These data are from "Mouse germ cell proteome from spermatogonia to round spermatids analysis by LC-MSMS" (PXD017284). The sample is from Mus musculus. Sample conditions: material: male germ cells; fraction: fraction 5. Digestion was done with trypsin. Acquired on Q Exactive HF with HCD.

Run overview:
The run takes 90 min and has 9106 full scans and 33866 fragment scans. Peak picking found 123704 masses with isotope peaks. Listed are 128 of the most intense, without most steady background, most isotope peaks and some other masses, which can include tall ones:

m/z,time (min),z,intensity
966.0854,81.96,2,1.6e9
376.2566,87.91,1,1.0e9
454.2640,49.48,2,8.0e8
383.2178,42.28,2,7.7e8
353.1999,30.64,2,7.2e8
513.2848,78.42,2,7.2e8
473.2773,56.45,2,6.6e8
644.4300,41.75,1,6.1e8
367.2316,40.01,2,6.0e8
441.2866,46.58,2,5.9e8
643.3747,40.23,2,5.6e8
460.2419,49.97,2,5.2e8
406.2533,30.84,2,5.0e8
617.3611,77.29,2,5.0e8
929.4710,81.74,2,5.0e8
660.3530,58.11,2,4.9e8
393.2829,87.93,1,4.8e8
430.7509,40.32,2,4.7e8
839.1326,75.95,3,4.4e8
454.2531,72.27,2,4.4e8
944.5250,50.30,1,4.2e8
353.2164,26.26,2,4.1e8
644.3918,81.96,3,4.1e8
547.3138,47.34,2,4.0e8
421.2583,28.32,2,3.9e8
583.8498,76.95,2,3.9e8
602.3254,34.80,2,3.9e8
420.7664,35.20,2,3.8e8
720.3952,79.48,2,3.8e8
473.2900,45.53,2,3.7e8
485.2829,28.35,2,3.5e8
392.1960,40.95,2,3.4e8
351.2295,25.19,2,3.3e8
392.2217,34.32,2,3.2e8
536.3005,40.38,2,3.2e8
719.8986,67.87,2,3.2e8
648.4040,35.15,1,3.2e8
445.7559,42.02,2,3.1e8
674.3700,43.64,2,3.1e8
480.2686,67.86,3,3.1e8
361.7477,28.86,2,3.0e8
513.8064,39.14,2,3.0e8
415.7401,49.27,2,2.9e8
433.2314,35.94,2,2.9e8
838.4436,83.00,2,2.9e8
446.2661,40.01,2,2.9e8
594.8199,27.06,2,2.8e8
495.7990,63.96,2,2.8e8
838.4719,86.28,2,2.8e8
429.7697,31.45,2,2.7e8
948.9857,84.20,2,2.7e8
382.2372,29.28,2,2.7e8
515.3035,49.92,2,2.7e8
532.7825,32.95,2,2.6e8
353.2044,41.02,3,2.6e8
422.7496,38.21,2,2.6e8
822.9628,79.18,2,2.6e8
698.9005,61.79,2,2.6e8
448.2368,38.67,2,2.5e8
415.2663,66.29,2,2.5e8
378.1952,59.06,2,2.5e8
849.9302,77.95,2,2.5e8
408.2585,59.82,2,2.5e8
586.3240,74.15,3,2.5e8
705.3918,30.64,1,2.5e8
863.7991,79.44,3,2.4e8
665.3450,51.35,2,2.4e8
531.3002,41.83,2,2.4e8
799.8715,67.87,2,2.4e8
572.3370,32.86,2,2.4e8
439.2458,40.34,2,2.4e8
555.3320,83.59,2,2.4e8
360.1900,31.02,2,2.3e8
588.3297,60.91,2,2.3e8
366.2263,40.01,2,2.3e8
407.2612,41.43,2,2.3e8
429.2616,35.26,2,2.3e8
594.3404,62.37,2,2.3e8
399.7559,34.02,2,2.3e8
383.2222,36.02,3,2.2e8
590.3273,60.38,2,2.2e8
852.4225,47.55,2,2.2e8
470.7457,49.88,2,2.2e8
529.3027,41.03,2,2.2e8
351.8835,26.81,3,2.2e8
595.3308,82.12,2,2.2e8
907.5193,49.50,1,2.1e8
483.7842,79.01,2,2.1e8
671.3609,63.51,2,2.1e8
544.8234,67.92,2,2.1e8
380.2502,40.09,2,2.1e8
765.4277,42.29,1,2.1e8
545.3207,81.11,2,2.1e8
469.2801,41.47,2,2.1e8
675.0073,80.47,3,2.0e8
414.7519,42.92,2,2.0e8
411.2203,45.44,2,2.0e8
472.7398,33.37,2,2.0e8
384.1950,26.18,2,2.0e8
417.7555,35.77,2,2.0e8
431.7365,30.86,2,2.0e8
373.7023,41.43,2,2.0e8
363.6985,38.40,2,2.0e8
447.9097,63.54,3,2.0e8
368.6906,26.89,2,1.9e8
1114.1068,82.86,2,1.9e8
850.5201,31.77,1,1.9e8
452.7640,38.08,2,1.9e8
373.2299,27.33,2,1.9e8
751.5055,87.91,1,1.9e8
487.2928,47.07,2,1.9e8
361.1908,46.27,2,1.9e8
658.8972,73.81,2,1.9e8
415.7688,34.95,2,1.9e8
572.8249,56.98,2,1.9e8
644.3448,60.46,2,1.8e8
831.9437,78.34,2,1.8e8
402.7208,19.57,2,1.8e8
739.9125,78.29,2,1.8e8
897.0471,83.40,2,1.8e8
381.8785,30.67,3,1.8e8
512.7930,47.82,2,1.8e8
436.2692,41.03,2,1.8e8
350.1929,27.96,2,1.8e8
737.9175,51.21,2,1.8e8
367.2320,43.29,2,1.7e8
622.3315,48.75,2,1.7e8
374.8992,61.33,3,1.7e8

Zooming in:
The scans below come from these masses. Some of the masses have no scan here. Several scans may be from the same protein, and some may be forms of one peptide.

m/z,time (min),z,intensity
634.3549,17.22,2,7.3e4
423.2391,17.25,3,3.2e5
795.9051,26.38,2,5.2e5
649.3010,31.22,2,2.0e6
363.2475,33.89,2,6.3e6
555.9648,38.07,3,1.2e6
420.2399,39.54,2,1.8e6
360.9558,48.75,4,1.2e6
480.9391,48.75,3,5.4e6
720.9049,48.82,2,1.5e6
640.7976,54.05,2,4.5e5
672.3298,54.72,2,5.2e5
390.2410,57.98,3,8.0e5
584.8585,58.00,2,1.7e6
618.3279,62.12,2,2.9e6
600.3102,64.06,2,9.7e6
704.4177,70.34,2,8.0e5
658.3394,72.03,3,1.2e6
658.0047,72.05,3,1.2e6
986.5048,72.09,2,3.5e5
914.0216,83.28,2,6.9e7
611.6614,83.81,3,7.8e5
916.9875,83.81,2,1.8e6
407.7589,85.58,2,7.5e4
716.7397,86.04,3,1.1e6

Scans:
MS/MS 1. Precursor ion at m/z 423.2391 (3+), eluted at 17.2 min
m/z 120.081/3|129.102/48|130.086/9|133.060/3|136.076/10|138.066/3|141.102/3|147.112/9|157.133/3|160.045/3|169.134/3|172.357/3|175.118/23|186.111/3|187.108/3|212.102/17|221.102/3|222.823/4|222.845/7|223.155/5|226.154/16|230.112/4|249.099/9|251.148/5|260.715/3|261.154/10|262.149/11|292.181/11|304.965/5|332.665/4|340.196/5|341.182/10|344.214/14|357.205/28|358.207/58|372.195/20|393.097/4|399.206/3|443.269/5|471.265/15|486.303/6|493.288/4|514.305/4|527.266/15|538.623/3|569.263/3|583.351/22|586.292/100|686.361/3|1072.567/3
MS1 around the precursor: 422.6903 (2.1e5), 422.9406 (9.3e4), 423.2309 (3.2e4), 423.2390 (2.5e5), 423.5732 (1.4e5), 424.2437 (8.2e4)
Annotation: 129.102 (y1-18); 130.086 (y1-17); 147.112 (y1); 187.108 (int(SV)); 212.102 (int(PN)); 226.154 (int(PK)); 261.154 (y2); 292.181 (y5^2); 340.196 (y3-18); 341.182 (y3-17); 358.207 (y3); 372.195 (b4); 443.269 (a5); 471.265 (b5); 486.303 (y4); 569.263 (b6-17); 583.351 (y5); 586.292 (b6)
Proposed peptides:
1) RAGSVDVPKPNK: confident, 99%
Source protein: 28S rRNA (cytosine-C(5))-methyltransferase (Nop2, Q922K7)

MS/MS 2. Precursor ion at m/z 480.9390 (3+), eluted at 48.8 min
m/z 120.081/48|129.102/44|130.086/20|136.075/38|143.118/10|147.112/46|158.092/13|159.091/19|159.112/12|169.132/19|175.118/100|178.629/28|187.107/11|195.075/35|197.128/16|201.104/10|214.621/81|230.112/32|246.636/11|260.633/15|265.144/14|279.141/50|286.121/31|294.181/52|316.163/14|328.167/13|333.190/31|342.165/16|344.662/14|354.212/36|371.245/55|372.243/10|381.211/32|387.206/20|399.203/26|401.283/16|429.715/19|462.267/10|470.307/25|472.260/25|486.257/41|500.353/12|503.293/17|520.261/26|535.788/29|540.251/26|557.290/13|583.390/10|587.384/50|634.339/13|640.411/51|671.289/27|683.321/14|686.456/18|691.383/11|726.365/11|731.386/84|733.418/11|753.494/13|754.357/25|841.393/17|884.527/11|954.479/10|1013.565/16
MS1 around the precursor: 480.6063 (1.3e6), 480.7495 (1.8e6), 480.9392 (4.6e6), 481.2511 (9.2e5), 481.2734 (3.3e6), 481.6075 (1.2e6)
Annotation: 158.092 (y1-17); 175.118 (y1); 214.621 (b3^2); 279.141 (b4^2); 344.662 (b5^2); 354.212 (y3-17); 429.715 (b7^2); 470.307 (y4); 486.257 (b8^2); 535.788 (b9^2); 540.251 (b4-17); 583.390 (y5); 634.339 (y11-17^2); 640.411 (y6); 671.289 (b5-17); 753.494 (y7); 841.393 (b7-17); 884.527 (y8); 954.479 (b8-17); 1013.565 (y9)
Proposed peptides:
1) RRDEMLGLVPVR: confident, 99%
Source protein: DNA repair protein RAD50 (Rad50, P70388)

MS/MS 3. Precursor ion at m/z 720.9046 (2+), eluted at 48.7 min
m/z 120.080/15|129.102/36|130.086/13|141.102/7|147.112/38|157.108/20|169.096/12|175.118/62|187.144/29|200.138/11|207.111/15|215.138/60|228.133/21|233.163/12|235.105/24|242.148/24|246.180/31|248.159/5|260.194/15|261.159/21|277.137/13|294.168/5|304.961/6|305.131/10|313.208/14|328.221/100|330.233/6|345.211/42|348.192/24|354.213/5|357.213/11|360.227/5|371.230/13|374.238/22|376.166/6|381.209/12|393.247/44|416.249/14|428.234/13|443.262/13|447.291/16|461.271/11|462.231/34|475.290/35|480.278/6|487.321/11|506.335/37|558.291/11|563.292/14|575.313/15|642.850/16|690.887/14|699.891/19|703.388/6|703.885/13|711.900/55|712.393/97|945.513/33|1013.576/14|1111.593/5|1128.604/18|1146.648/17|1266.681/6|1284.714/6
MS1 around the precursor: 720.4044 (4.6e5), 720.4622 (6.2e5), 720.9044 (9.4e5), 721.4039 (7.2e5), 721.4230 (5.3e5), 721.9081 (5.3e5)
Annotation: 157.108 (y1-18); 175.118 (y1); 313.208 (b2); 354.213 (y3-17); 428.234 (b3); 575.313 (b10-18^2); 642.850 (y11^2); 711.900 (p-18^2); 712.393 (p-17^2); 1013.576 (y9); 1128.604 (y10); 1266.681 (b11); 1284.714 (y11)
Proposed peptides:
1) RRDEMLGLVPVR: fairly confident, 90%
Source protein: DNA repair protein RAD50 (Rad50, P70388)

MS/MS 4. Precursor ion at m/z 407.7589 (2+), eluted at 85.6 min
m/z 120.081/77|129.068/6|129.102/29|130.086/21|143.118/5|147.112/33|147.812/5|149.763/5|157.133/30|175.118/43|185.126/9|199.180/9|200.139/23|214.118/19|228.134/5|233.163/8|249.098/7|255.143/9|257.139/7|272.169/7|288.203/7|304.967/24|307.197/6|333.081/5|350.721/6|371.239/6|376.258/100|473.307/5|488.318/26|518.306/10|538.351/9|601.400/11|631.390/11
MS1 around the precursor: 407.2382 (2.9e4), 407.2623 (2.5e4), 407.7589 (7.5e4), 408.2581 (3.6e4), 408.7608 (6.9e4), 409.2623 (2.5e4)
Annotation: 175.118 (y1); 214.118 (b2); 288.203 (y2); 488.318 (y4); 601.400 (y5)
Proposed peptides:
1) VNLLSLR: leaning, 65%
Source protein: C-C motif chemokine 20 (Ccl20, O89093) (or a close relative), if the peptide is right

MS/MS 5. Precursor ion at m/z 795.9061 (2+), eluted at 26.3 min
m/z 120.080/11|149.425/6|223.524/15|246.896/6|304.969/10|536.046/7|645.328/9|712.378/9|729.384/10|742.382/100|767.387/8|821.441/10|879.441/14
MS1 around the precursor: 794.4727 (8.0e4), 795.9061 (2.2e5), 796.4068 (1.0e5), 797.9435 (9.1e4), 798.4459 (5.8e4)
Annotation: 120.080 (Imm-F); 645.328 (y6); 712.378 (b6); 742.382 (y7); 879.441 (y8)
Proposed peptides:
1) SLFINHHPPGQTSR: tentative, 60%
Source protein: Cyclin-Y (Ccny, Q8BGU5), if the peptide is right

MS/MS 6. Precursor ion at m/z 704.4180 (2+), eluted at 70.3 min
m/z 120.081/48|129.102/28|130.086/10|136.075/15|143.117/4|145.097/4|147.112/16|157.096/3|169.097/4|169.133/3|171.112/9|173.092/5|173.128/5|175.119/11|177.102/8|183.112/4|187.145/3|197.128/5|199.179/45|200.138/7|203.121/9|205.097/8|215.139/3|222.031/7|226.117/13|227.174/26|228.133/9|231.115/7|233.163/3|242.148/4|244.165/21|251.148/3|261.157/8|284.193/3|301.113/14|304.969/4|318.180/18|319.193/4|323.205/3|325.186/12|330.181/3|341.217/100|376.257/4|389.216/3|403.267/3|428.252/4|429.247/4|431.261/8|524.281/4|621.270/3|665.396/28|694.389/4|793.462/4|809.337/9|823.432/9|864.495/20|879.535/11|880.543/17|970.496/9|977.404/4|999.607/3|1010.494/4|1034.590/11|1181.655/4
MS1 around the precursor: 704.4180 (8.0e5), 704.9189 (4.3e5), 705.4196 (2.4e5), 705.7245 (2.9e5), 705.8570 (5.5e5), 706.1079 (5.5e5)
Annotation: 120.081 (Imm-F); 129.102 (y1-18); 130.086 (y1-17); 143.117 (int(GI-28)); 147.112 (y1); 169.133 (int(VP-28)); 171.112 (int(GI)); 177.102 (int(FG-28)); 197.128 (int(VP)); 199.179 (a2); 200.138 (int(QV-28)); 205.097 (int(FG)); 226.117 (int(QP)); 227.174 (b2); 228.133 (int(QV)); 233.163 (int(LF-28)); 242.148 (int(GIA)); 244.165 (y2); 261.157 (int(LF)); 318.180 (int(LFG)); 323.205 (y3-18); 325.186 (int(PQV)); 341.217 (y3); 389.216 (int(FGIA)); 403.267 (a4); 431.261 (b4); 665.396 (y6); 793.462 (y7); 864.495 (y8); 1034.590 (y10); 1181.655 (y11)
Proposed peptides:
1) LLFGIAQPQVPPK: confident, 99%
Source protein: GPI-anchor transamidase component PIGS (Pigs, Q6PD26)

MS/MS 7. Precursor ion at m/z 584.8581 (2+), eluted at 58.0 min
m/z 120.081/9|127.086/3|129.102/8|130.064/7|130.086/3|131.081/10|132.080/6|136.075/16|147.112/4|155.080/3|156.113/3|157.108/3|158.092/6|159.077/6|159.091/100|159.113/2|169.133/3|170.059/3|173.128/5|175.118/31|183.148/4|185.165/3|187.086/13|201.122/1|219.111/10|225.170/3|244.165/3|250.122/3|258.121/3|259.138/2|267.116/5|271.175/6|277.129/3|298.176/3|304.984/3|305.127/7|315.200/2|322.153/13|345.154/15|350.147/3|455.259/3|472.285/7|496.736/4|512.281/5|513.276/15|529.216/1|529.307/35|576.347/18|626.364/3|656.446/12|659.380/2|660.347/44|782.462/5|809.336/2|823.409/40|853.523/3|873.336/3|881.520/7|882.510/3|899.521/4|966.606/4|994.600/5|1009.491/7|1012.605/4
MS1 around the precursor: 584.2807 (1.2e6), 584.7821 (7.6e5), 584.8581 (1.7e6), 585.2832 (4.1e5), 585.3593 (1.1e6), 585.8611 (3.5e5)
Annotation: 157.108 (y1-18); 158.092 (y1-17); 175.118 (y1); 271.175 (y2-17); 513.276 (b4); 576.347 (p-17^2); 626.364 (b5); 656.446 (y6); 782.462 (b7); 853.523 (a8); 881.520 (b8); 882.510 (y8-17); 899.521 (y8); 966.606 (a9); 994.600 (b9); 1012.605 (y9)
Proposed peptides:
1) RIQDIVGVLR: confident, 99%
Source protein: 28S rRNA (cytosine-C(5))-methyltransferase (Nop2, Q922K7)
Further peaks fit a co-eluting peptide: SAWYMGPVTR, charge 2, m/z 584.28; its peaks: 159.077 (b2); 345.154 (b3); 472.285 (y4); 529.307 (y5); 660.347 (y6); 823.409 (y7); 1009.491 (y8)

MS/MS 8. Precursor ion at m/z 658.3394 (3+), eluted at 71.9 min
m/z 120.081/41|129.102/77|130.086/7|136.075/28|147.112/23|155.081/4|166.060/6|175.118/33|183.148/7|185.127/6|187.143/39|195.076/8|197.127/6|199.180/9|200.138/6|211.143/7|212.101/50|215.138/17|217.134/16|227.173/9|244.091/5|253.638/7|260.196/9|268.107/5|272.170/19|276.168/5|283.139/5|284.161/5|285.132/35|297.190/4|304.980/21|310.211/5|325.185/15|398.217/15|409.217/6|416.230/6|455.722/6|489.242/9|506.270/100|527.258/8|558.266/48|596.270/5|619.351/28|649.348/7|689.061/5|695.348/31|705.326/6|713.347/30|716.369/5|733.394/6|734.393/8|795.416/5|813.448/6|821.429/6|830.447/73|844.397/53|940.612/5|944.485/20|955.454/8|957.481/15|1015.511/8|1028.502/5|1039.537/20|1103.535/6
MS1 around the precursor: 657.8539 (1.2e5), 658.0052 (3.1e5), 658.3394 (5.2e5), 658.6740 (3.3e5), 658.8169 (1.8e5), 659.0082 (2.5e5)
Annotation: 120.081 (Imm-F); 136.075 (Imm-Y); 175.118 (y1); 183.148 (int(IP-28)); 185.127 (int(IA)); 211.143 (int(IP)); 212.101 (int(NP)); 253.638 (y4^2); 283.139 (int(ANP)); 285.132 (b2); 325.185 (int(PNI)); 398.217 (b3); 409.217 (y3); 489.242 (y4-17); 506.270 (y4); 527.258 (b4); 619.351 (y5); 695.348 (b6-18); 716.369 (y6-17); 733.394 (y6); 734.393 (y6 13C); 830.447 (y7); 844.397 (b7); 944.485 (y8); 957.481 (b8)
Proposed peptides:
1) FHLESVMIANPNIPAYR selected as M+1: confident, 99%
Source protein: 2-(3-amino-3-carboxypropyl)histidine synthase subunit 1 (Dph1, Q5NCQ5)

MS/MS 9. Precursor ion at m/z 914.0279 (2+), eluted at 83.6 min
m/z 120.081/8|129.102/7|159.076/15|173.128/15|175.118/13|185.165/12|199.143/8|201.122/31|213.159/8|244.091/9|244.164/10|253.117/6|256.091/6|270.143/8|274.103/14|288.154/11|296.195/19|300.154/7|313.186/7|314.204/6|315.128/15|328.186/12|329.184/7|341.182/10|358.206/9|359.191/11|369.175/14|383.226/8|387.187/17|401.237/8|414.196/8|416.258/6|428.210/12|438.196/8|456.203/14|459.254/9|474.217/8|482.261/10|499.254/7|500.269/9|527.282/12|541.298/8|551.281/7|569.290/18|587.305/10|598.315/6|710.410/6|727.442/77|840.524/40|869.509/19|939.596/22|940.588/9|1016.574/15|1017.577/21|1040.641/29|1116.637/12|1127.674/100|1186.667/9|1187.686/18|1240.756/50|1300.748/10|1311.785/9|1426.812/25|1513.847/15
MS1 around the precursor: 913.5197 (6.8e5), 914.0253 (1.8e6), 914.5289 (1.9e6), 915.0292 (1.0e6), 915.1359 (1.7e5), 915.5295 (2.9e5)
Annotation: 173.128 (a2); 175.118 (y1); 185.165 (int(VL-28)); 201.122 (b2); 213.159 (int(VL)); 256.091 (int(SN(deam)A-18)); 270.143 (int(SLS-18)); 274.103 (int(SN(deam)A)); 288.154 (int(SLS)); 296.195 (b3-18); 300.154 (int(N(deam)AI)); 314.204 (b3); 383.226 (b4-18); 387.187 (int(LSN(deam)A)); 401.237 (b4); 416.258 (y3); 569.290 (b6-18); 587.305 (b6); 710.410 (y6-17); 727.442 (y6); 840.524 (y7); 939.596 (y8); 1040.641 (y9); 1127.674 (y10); 1240.756 (y11); 1311.785 (y12); 1426.812 (y13); 1513.847 (y14)
Proposed peptides:
1) LSLSN(deam)AISTVLPLTQLR: confident, 99%
Source protein: Cytoplasmic dynein 1 heavy chain 1 (Dync1h1, Q9JHU4)

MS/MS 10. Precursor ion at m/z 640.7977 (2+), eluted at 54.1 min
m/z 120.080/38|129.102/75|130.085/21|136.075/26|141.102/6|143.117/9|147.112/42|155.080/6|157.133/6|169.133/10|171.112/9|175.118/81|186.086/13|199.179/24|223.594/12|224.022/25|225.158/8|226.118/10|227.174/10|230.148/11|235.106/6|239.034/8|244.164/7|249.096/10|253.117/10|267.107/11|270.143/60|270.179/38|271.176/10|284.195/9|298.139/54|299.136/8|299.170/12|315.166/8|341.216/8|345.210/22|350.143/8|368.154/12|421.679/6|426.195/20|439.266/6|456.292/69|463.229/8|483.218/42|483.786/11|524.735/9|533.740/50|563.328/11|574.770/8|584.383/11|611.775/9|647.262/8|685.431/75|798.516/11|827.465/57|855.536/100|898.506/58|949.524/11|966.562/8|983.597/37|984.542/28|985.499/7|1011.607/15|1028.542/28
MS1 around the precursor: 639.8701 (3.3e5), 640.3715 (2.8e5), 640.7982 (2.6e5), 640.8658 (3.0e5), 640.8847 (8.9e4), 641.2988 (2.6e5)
Annotation: no ion series assigned
Proposed peptides: unassigned

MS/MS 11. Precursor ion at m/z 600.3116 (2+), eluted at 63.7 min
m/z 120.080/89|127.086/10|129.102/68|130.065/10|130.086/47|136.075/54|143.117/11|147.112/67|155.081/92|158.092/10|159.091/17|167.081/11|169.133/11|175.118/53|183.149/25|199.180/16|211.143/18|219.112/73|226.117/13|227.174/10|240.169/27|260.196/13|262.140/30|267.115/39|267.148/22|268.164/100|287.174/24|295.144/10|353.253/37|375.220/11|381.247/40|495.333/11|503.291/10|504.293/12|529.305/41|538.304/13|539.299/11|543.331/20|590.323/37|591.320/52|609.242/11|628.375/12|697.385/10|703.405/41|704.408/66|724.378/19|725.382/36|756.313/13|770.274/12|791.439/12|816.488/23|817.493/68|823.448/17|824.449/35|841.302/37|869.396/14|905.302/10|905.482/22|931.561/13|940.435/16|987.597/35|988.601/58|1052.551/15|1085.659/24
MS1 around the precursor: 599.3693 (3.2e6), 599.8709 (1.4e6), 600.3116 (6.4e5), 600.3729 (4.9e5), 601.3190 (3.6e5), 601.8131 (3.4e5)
Annotation: 120.080 (Imm-F); 136.075 (Imm-Y); 158.092 (y1-17); 175.118 (y1); 267.148 (a2); 295.144 (b2); 529.305 (y5); 628.375 (y6); 791.439 (y7); 905.482 (y8); 1052.551 (y9)
Proposed peptides:
1) FFNYVPSGIR: fairly confident, 90%
2) (pyro)-QMQTHFLALK: doubtful, 5%
Another sequence also explains some of the peaks.
Further peaks fit a co-eluting peptide: IPGIIISASAVR, charge 2, m/z 598.87; its peaks: 211.143 (b2); 268.164 (b3); 381.247 (b4); 503.291 (y5); 590.323 (y6); 703.405 (y7); 816.488 (y8)

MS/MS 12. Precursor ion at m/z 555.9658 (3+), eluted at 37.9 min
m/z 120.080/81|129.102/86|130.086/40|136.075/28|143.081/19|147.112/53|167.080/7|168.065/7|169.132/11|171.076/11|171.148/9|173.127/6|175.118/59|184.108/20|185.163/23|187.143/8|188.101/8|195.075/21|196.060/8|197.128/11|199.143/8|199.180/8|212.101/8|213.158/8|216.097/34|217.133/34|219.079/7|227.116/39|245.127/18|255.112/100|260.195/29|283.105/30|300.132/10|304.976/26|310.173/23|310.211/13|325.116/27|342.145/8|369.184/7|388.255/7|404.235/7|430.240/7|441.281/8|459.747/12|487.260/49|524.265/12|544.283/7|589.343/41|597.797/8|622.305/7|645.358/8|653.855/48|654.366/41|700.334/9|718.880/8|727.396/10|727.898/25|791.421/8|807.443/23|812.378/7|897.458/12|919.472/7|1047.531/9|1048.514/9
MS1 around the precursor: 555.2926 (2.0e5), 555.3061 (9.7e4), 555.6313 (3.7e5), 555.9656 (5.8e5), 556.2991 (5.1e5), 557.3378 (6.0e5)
Annotation: 120.080 (Imm-F); 129.102 (y1-18); 130.086 (y1-17); 147.112 (y1); 184.108 (a2); 195.075 (b2-17); 212.101 (b2); 260.195 (y2); 342.145 (b3-17); 388.255 (y3); 589.343 (y11^2); 645.358 (y12-17^2); 653.855 (y12^2); 718.880 (y13-17^2); 727.396 (y13^2); 727.898 (y13^2 13C); 807.443 (y8)
Proposed peptides:
1) NPFETIRPGGAHQLK selected as M+1: confident, 99%
Source protein: Claspin (Clspn, Q80YR7)

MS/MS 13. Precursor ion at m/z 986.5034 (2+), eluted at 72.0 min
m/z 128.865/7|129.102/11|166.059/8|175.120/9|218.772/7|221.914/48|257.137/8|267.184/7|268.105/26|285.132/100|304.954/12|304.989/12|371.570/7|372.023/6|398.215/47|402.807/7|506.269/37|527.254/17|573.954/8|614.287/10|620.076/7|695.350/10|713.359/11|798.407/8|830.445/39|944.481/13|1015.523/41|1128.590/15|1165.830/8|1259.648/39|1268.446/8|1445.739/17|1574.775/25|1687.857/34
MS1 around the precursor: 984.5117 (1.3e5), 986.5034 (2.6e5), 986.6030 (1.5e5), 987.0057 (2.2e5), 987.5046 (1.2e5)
Annotation: 175.120 (y1); 257.137 (a2); 285.132 (b2); 398.215 (b3); 506.269 (y4); 527.254 (b4); 614.287 (b5); 695.350 (b6-18); 713.359 (b6); 830.445 (y7); 944.481 (y8); 1015.523 (y9); 1128.590 (y10); 1259.648 (y11); 1445.739 (y13); 1574.775 (y14); 1687.857 (y15)
Proposed peptides:
1) FHLESVMIANPNIPAYR: confident, 99%
Source protein: 2-(3-amino-3-carboxypropyl)histidine synthase subunit 1 (Dph1, Q5NCQ5)

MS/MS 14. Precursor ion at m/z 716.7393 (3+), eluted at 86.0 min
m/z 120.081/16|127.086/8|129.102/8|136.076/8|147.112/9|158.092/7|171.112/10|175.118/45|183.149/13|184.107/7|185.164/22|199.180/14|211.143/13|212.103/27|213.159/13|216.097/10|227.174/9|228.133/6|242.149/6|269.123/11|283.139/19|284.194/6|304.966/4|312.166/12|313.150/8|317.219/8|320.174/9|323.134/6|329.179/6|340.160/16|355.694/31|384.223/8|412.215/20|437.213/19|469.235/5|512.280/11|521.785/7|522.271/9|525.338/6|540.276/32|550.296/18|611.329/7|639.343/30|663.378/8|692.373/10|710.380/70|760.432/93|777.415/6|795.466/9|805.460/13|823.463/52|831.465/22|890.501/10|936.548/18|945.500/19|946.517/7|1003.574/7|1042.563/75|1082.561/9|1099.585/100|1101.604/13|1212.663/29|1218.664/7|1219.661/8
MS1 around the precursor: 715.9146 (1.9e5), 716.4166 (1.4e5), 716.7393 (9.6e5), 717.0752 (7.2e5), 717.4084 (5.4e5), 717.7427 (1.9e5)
Annotation: 120.081 (Imm-F); 158.092 (y1-17); 171.112 (a2); 175.118 (y1); 183.149 (int(PL-28)); 184.107 (int(PN-28)); 199.180 (int(LL-28)); 211.143 (int(PL)); 212.103 (int(PN)); 216.097 (int(TGG)); 227.174 (int(LL)); 228.133 (a3); 242.149 (int(AVA)); 269.123 (int(GPN)); 283.139 (int(PNA)); 284.194 (int(VAL)); 313.150 (b4); 340.160 (int(GPNA)); 384.223 (a5); 412.215 (b5); 437.213 (y3); 469.235 (b6); 512.280 (a7); 521.785 (y9^2); 540.276 (b7); 550.296 (y4); 639.343 (b8); 663.378 (y5); 692.373 (b9-18); 710.380 (b9); 760.432 (y6); 795.466 (a10); 805.460 (b10-18); 823.463 (b10); 831.465 (y7); 936.548 (b11); 1042.563 (y9); 1082.561 (y10-17); 1099.585 (y10); 1212.663 (y11)
Proposed peptides:
1) PTGGVGAVALLIGPNAPLIFDR: confident, 99%
Source protein: Hydroxymethylglutaryl-CoA synthase, cytoplasmic (Hmgcs1, Q8JZK9)

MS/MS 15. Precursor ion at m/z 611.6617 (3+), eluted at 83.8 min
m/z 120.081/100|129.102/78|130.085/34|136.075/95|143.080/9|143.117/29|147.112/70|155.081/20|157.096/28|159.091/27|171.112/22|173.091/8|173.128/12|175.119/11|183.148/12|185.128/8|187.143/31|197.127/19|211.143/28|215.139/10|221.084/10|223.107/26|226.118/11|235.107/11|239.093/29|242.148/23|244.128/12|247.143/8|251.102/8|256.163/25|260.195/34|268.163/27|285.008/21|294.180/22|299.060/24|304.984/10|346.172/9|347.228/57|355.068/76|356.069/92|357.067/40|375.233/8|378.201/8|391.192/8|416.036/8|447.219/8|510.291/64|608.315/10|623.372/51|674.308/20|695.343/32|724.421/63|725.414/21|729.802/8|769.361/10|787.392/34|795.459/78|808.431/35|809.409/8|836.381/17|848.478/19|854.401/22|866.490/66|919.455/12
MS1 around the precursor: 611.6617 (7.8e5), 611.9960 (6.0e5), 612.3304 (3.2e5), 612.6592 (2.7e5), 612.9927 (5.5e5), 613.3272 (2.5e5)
Annotation: 120.081 (Imm-F); 129.102 (a2); 130.085 (y1-17); 136.075 (Imm-Y); 143.080 (int(AA)); 143.117 (int(GL-28)); 147.112 (y1); 155.081 (int(AT-18)); 157.096 (b2); 171.112 (int(GL)); 173.091 (int(AT)); 185.128 (int(LA)); 187.143 (int(TL-28)); 197.127 (int(TL-18)); 215.139 (int(TL)); 223.107 (int(SY-28)); 226.118 (int(AAT-18)); 235.107 (int(FS)); 242.148 (int(GLA)); 244.128 (int(AAT)); 247.143 (int(VF)); 251.102 (int(SY)); 256.163 (b3); 260.195 (y2); 347.228 (y3); 378.201 (int(TLY)); 391.192 (int(GVFS)); 510.291 (y4); 623.372 (y5); 724.421 (y6); 795.459 (y7); 836.381 (b9-18); 848.478 (y8-18); 854.401 (b9); 866.490 (y8)
Proposed peptides:
1) VGVFSYGSGLAATLYSLK: confident, 99%
Source protein: Hydroxymethylglutaryl-CoA synthase, cytoplasmic (Hmgcs1, Q8JZK9)

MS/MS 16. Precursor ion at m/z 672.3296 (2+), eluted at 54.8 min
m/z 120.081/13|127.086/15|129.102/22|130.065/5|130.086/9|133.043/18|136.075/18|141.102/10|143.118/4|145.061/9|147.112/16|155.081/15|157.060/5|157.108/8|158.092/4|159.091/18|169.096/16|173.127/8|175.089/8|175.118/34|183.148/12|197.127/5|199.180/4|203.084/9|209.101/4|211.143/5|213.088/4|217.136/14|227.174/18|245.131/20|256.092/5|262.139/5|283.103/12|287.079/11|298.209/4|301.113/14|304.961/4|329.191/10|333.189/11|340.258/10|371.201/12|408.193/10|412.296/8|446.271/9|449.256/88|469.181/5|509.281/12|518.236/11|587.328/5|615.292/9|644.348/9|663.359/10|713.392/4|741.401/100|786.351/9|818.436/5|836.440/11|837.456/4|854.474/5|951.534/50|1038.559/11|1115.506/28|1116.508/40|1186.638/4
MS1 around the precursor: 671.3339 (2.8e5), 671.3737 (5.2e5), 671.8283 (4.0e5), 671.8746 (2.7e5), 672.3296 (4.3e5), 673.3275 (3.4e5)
Annotation: 120.081 (Imm-F); 133.043 (Imm-C(cam)); 145.061 (b2); 157.108 (y1-18); 158.092 (y1-17); 175.118 (y1); 287.079 (b3-18); 371.201 (y7^2); 587.328 (y5); 644.348 (y6); 741.401 (y7); 837.456 (y8-17); 854.474 (y8); 951.534 (y9); 1038.559 (y10)
Proposed peptides:
1) GSC(cam)SPLPGPPFAR selected as M+1: confident, 99%
Source protein: Peroxisomal ATPase PEX6 (Pex6, Q99LC9)

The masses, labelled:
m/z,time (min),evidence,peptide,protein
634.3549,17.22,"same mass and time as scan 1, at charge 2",RAGSVDVPKPNK,Nop2
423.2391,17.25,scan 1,RAGSVDVPKPNK,Nop2
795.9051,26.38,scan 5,SLFINHHPPGQTSR (uncertain),"Ccny, if the peptide is right"
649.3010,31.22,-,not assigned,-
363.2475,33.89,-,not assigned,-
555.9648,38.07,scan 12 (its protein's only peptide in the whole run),NPFETIRPGGAHQLK selected as M+1,Clspn (rests on one peptide)
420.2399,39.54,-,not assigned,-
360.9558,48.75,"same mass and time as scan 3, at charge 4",RRDEMLGLVPVR,Rad50
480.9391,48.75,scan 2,RRDEMLGLVPVR,Rad50
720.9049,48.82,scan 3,RRDEMLGLVPVR,Rad50
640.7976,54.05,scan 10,not assigned,-
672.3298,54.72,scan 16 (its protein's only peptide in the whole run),GSC(cam)SPLPGPPFAR selected as M+1,Pex6 (rests on one peptide)
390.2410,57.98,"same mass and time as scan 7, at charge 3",RIQDIVGVLR,Nop2
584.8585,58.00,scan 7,RIQDIVGVLR,Nop2
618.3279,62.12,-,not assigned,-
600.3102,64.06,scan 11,FFNYVPSGIR,-
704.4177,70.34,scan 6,LLFGIAQPQVPPK,Pigs
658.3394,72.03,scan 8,FHLESVMIANPNIPAYR selected as M+1,Dph1
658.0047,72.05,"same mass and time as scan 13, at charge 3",FHLESVMIANPNIPAYR,Dph1
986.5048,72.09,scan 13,FHLESVMIANPNIPAYR,Dph1
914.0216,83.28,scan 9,LSLSN(deam)AISTVLPLTQLR,Dync1h1
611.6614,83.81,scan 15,VGVFSYGSGLAATLYSLK,Hmgcs1
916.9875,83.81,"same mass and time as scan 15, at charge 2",VGVFSYGSGLAATLYSLK,Hmgcs1
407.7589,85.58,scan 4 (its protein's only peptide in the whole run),VNLLSLR (uncertain),"Ccl20 (or a close relative), if the peptide is right (rests on one peptide)"
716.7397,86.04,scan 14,PTGGVGAVALLIGPNAPLIFDR,Hmgcs1

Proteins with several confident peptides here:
- Scans 1 and 7: 2 peptides of 28S rRNA (cytosine-C(5))-methyltransferase (Nop2, Q922K7). These scans cover residues 56-67 and 227-236 of its 793 residues.
- Scans 14 and 15: 2 peptides of Hydroxymethylglutaryl-CoA synthase, cytoplasmic (Hmgcs1, Q8JZK9). These scans cover residues 170-191 and 370-387 of its 520 residues.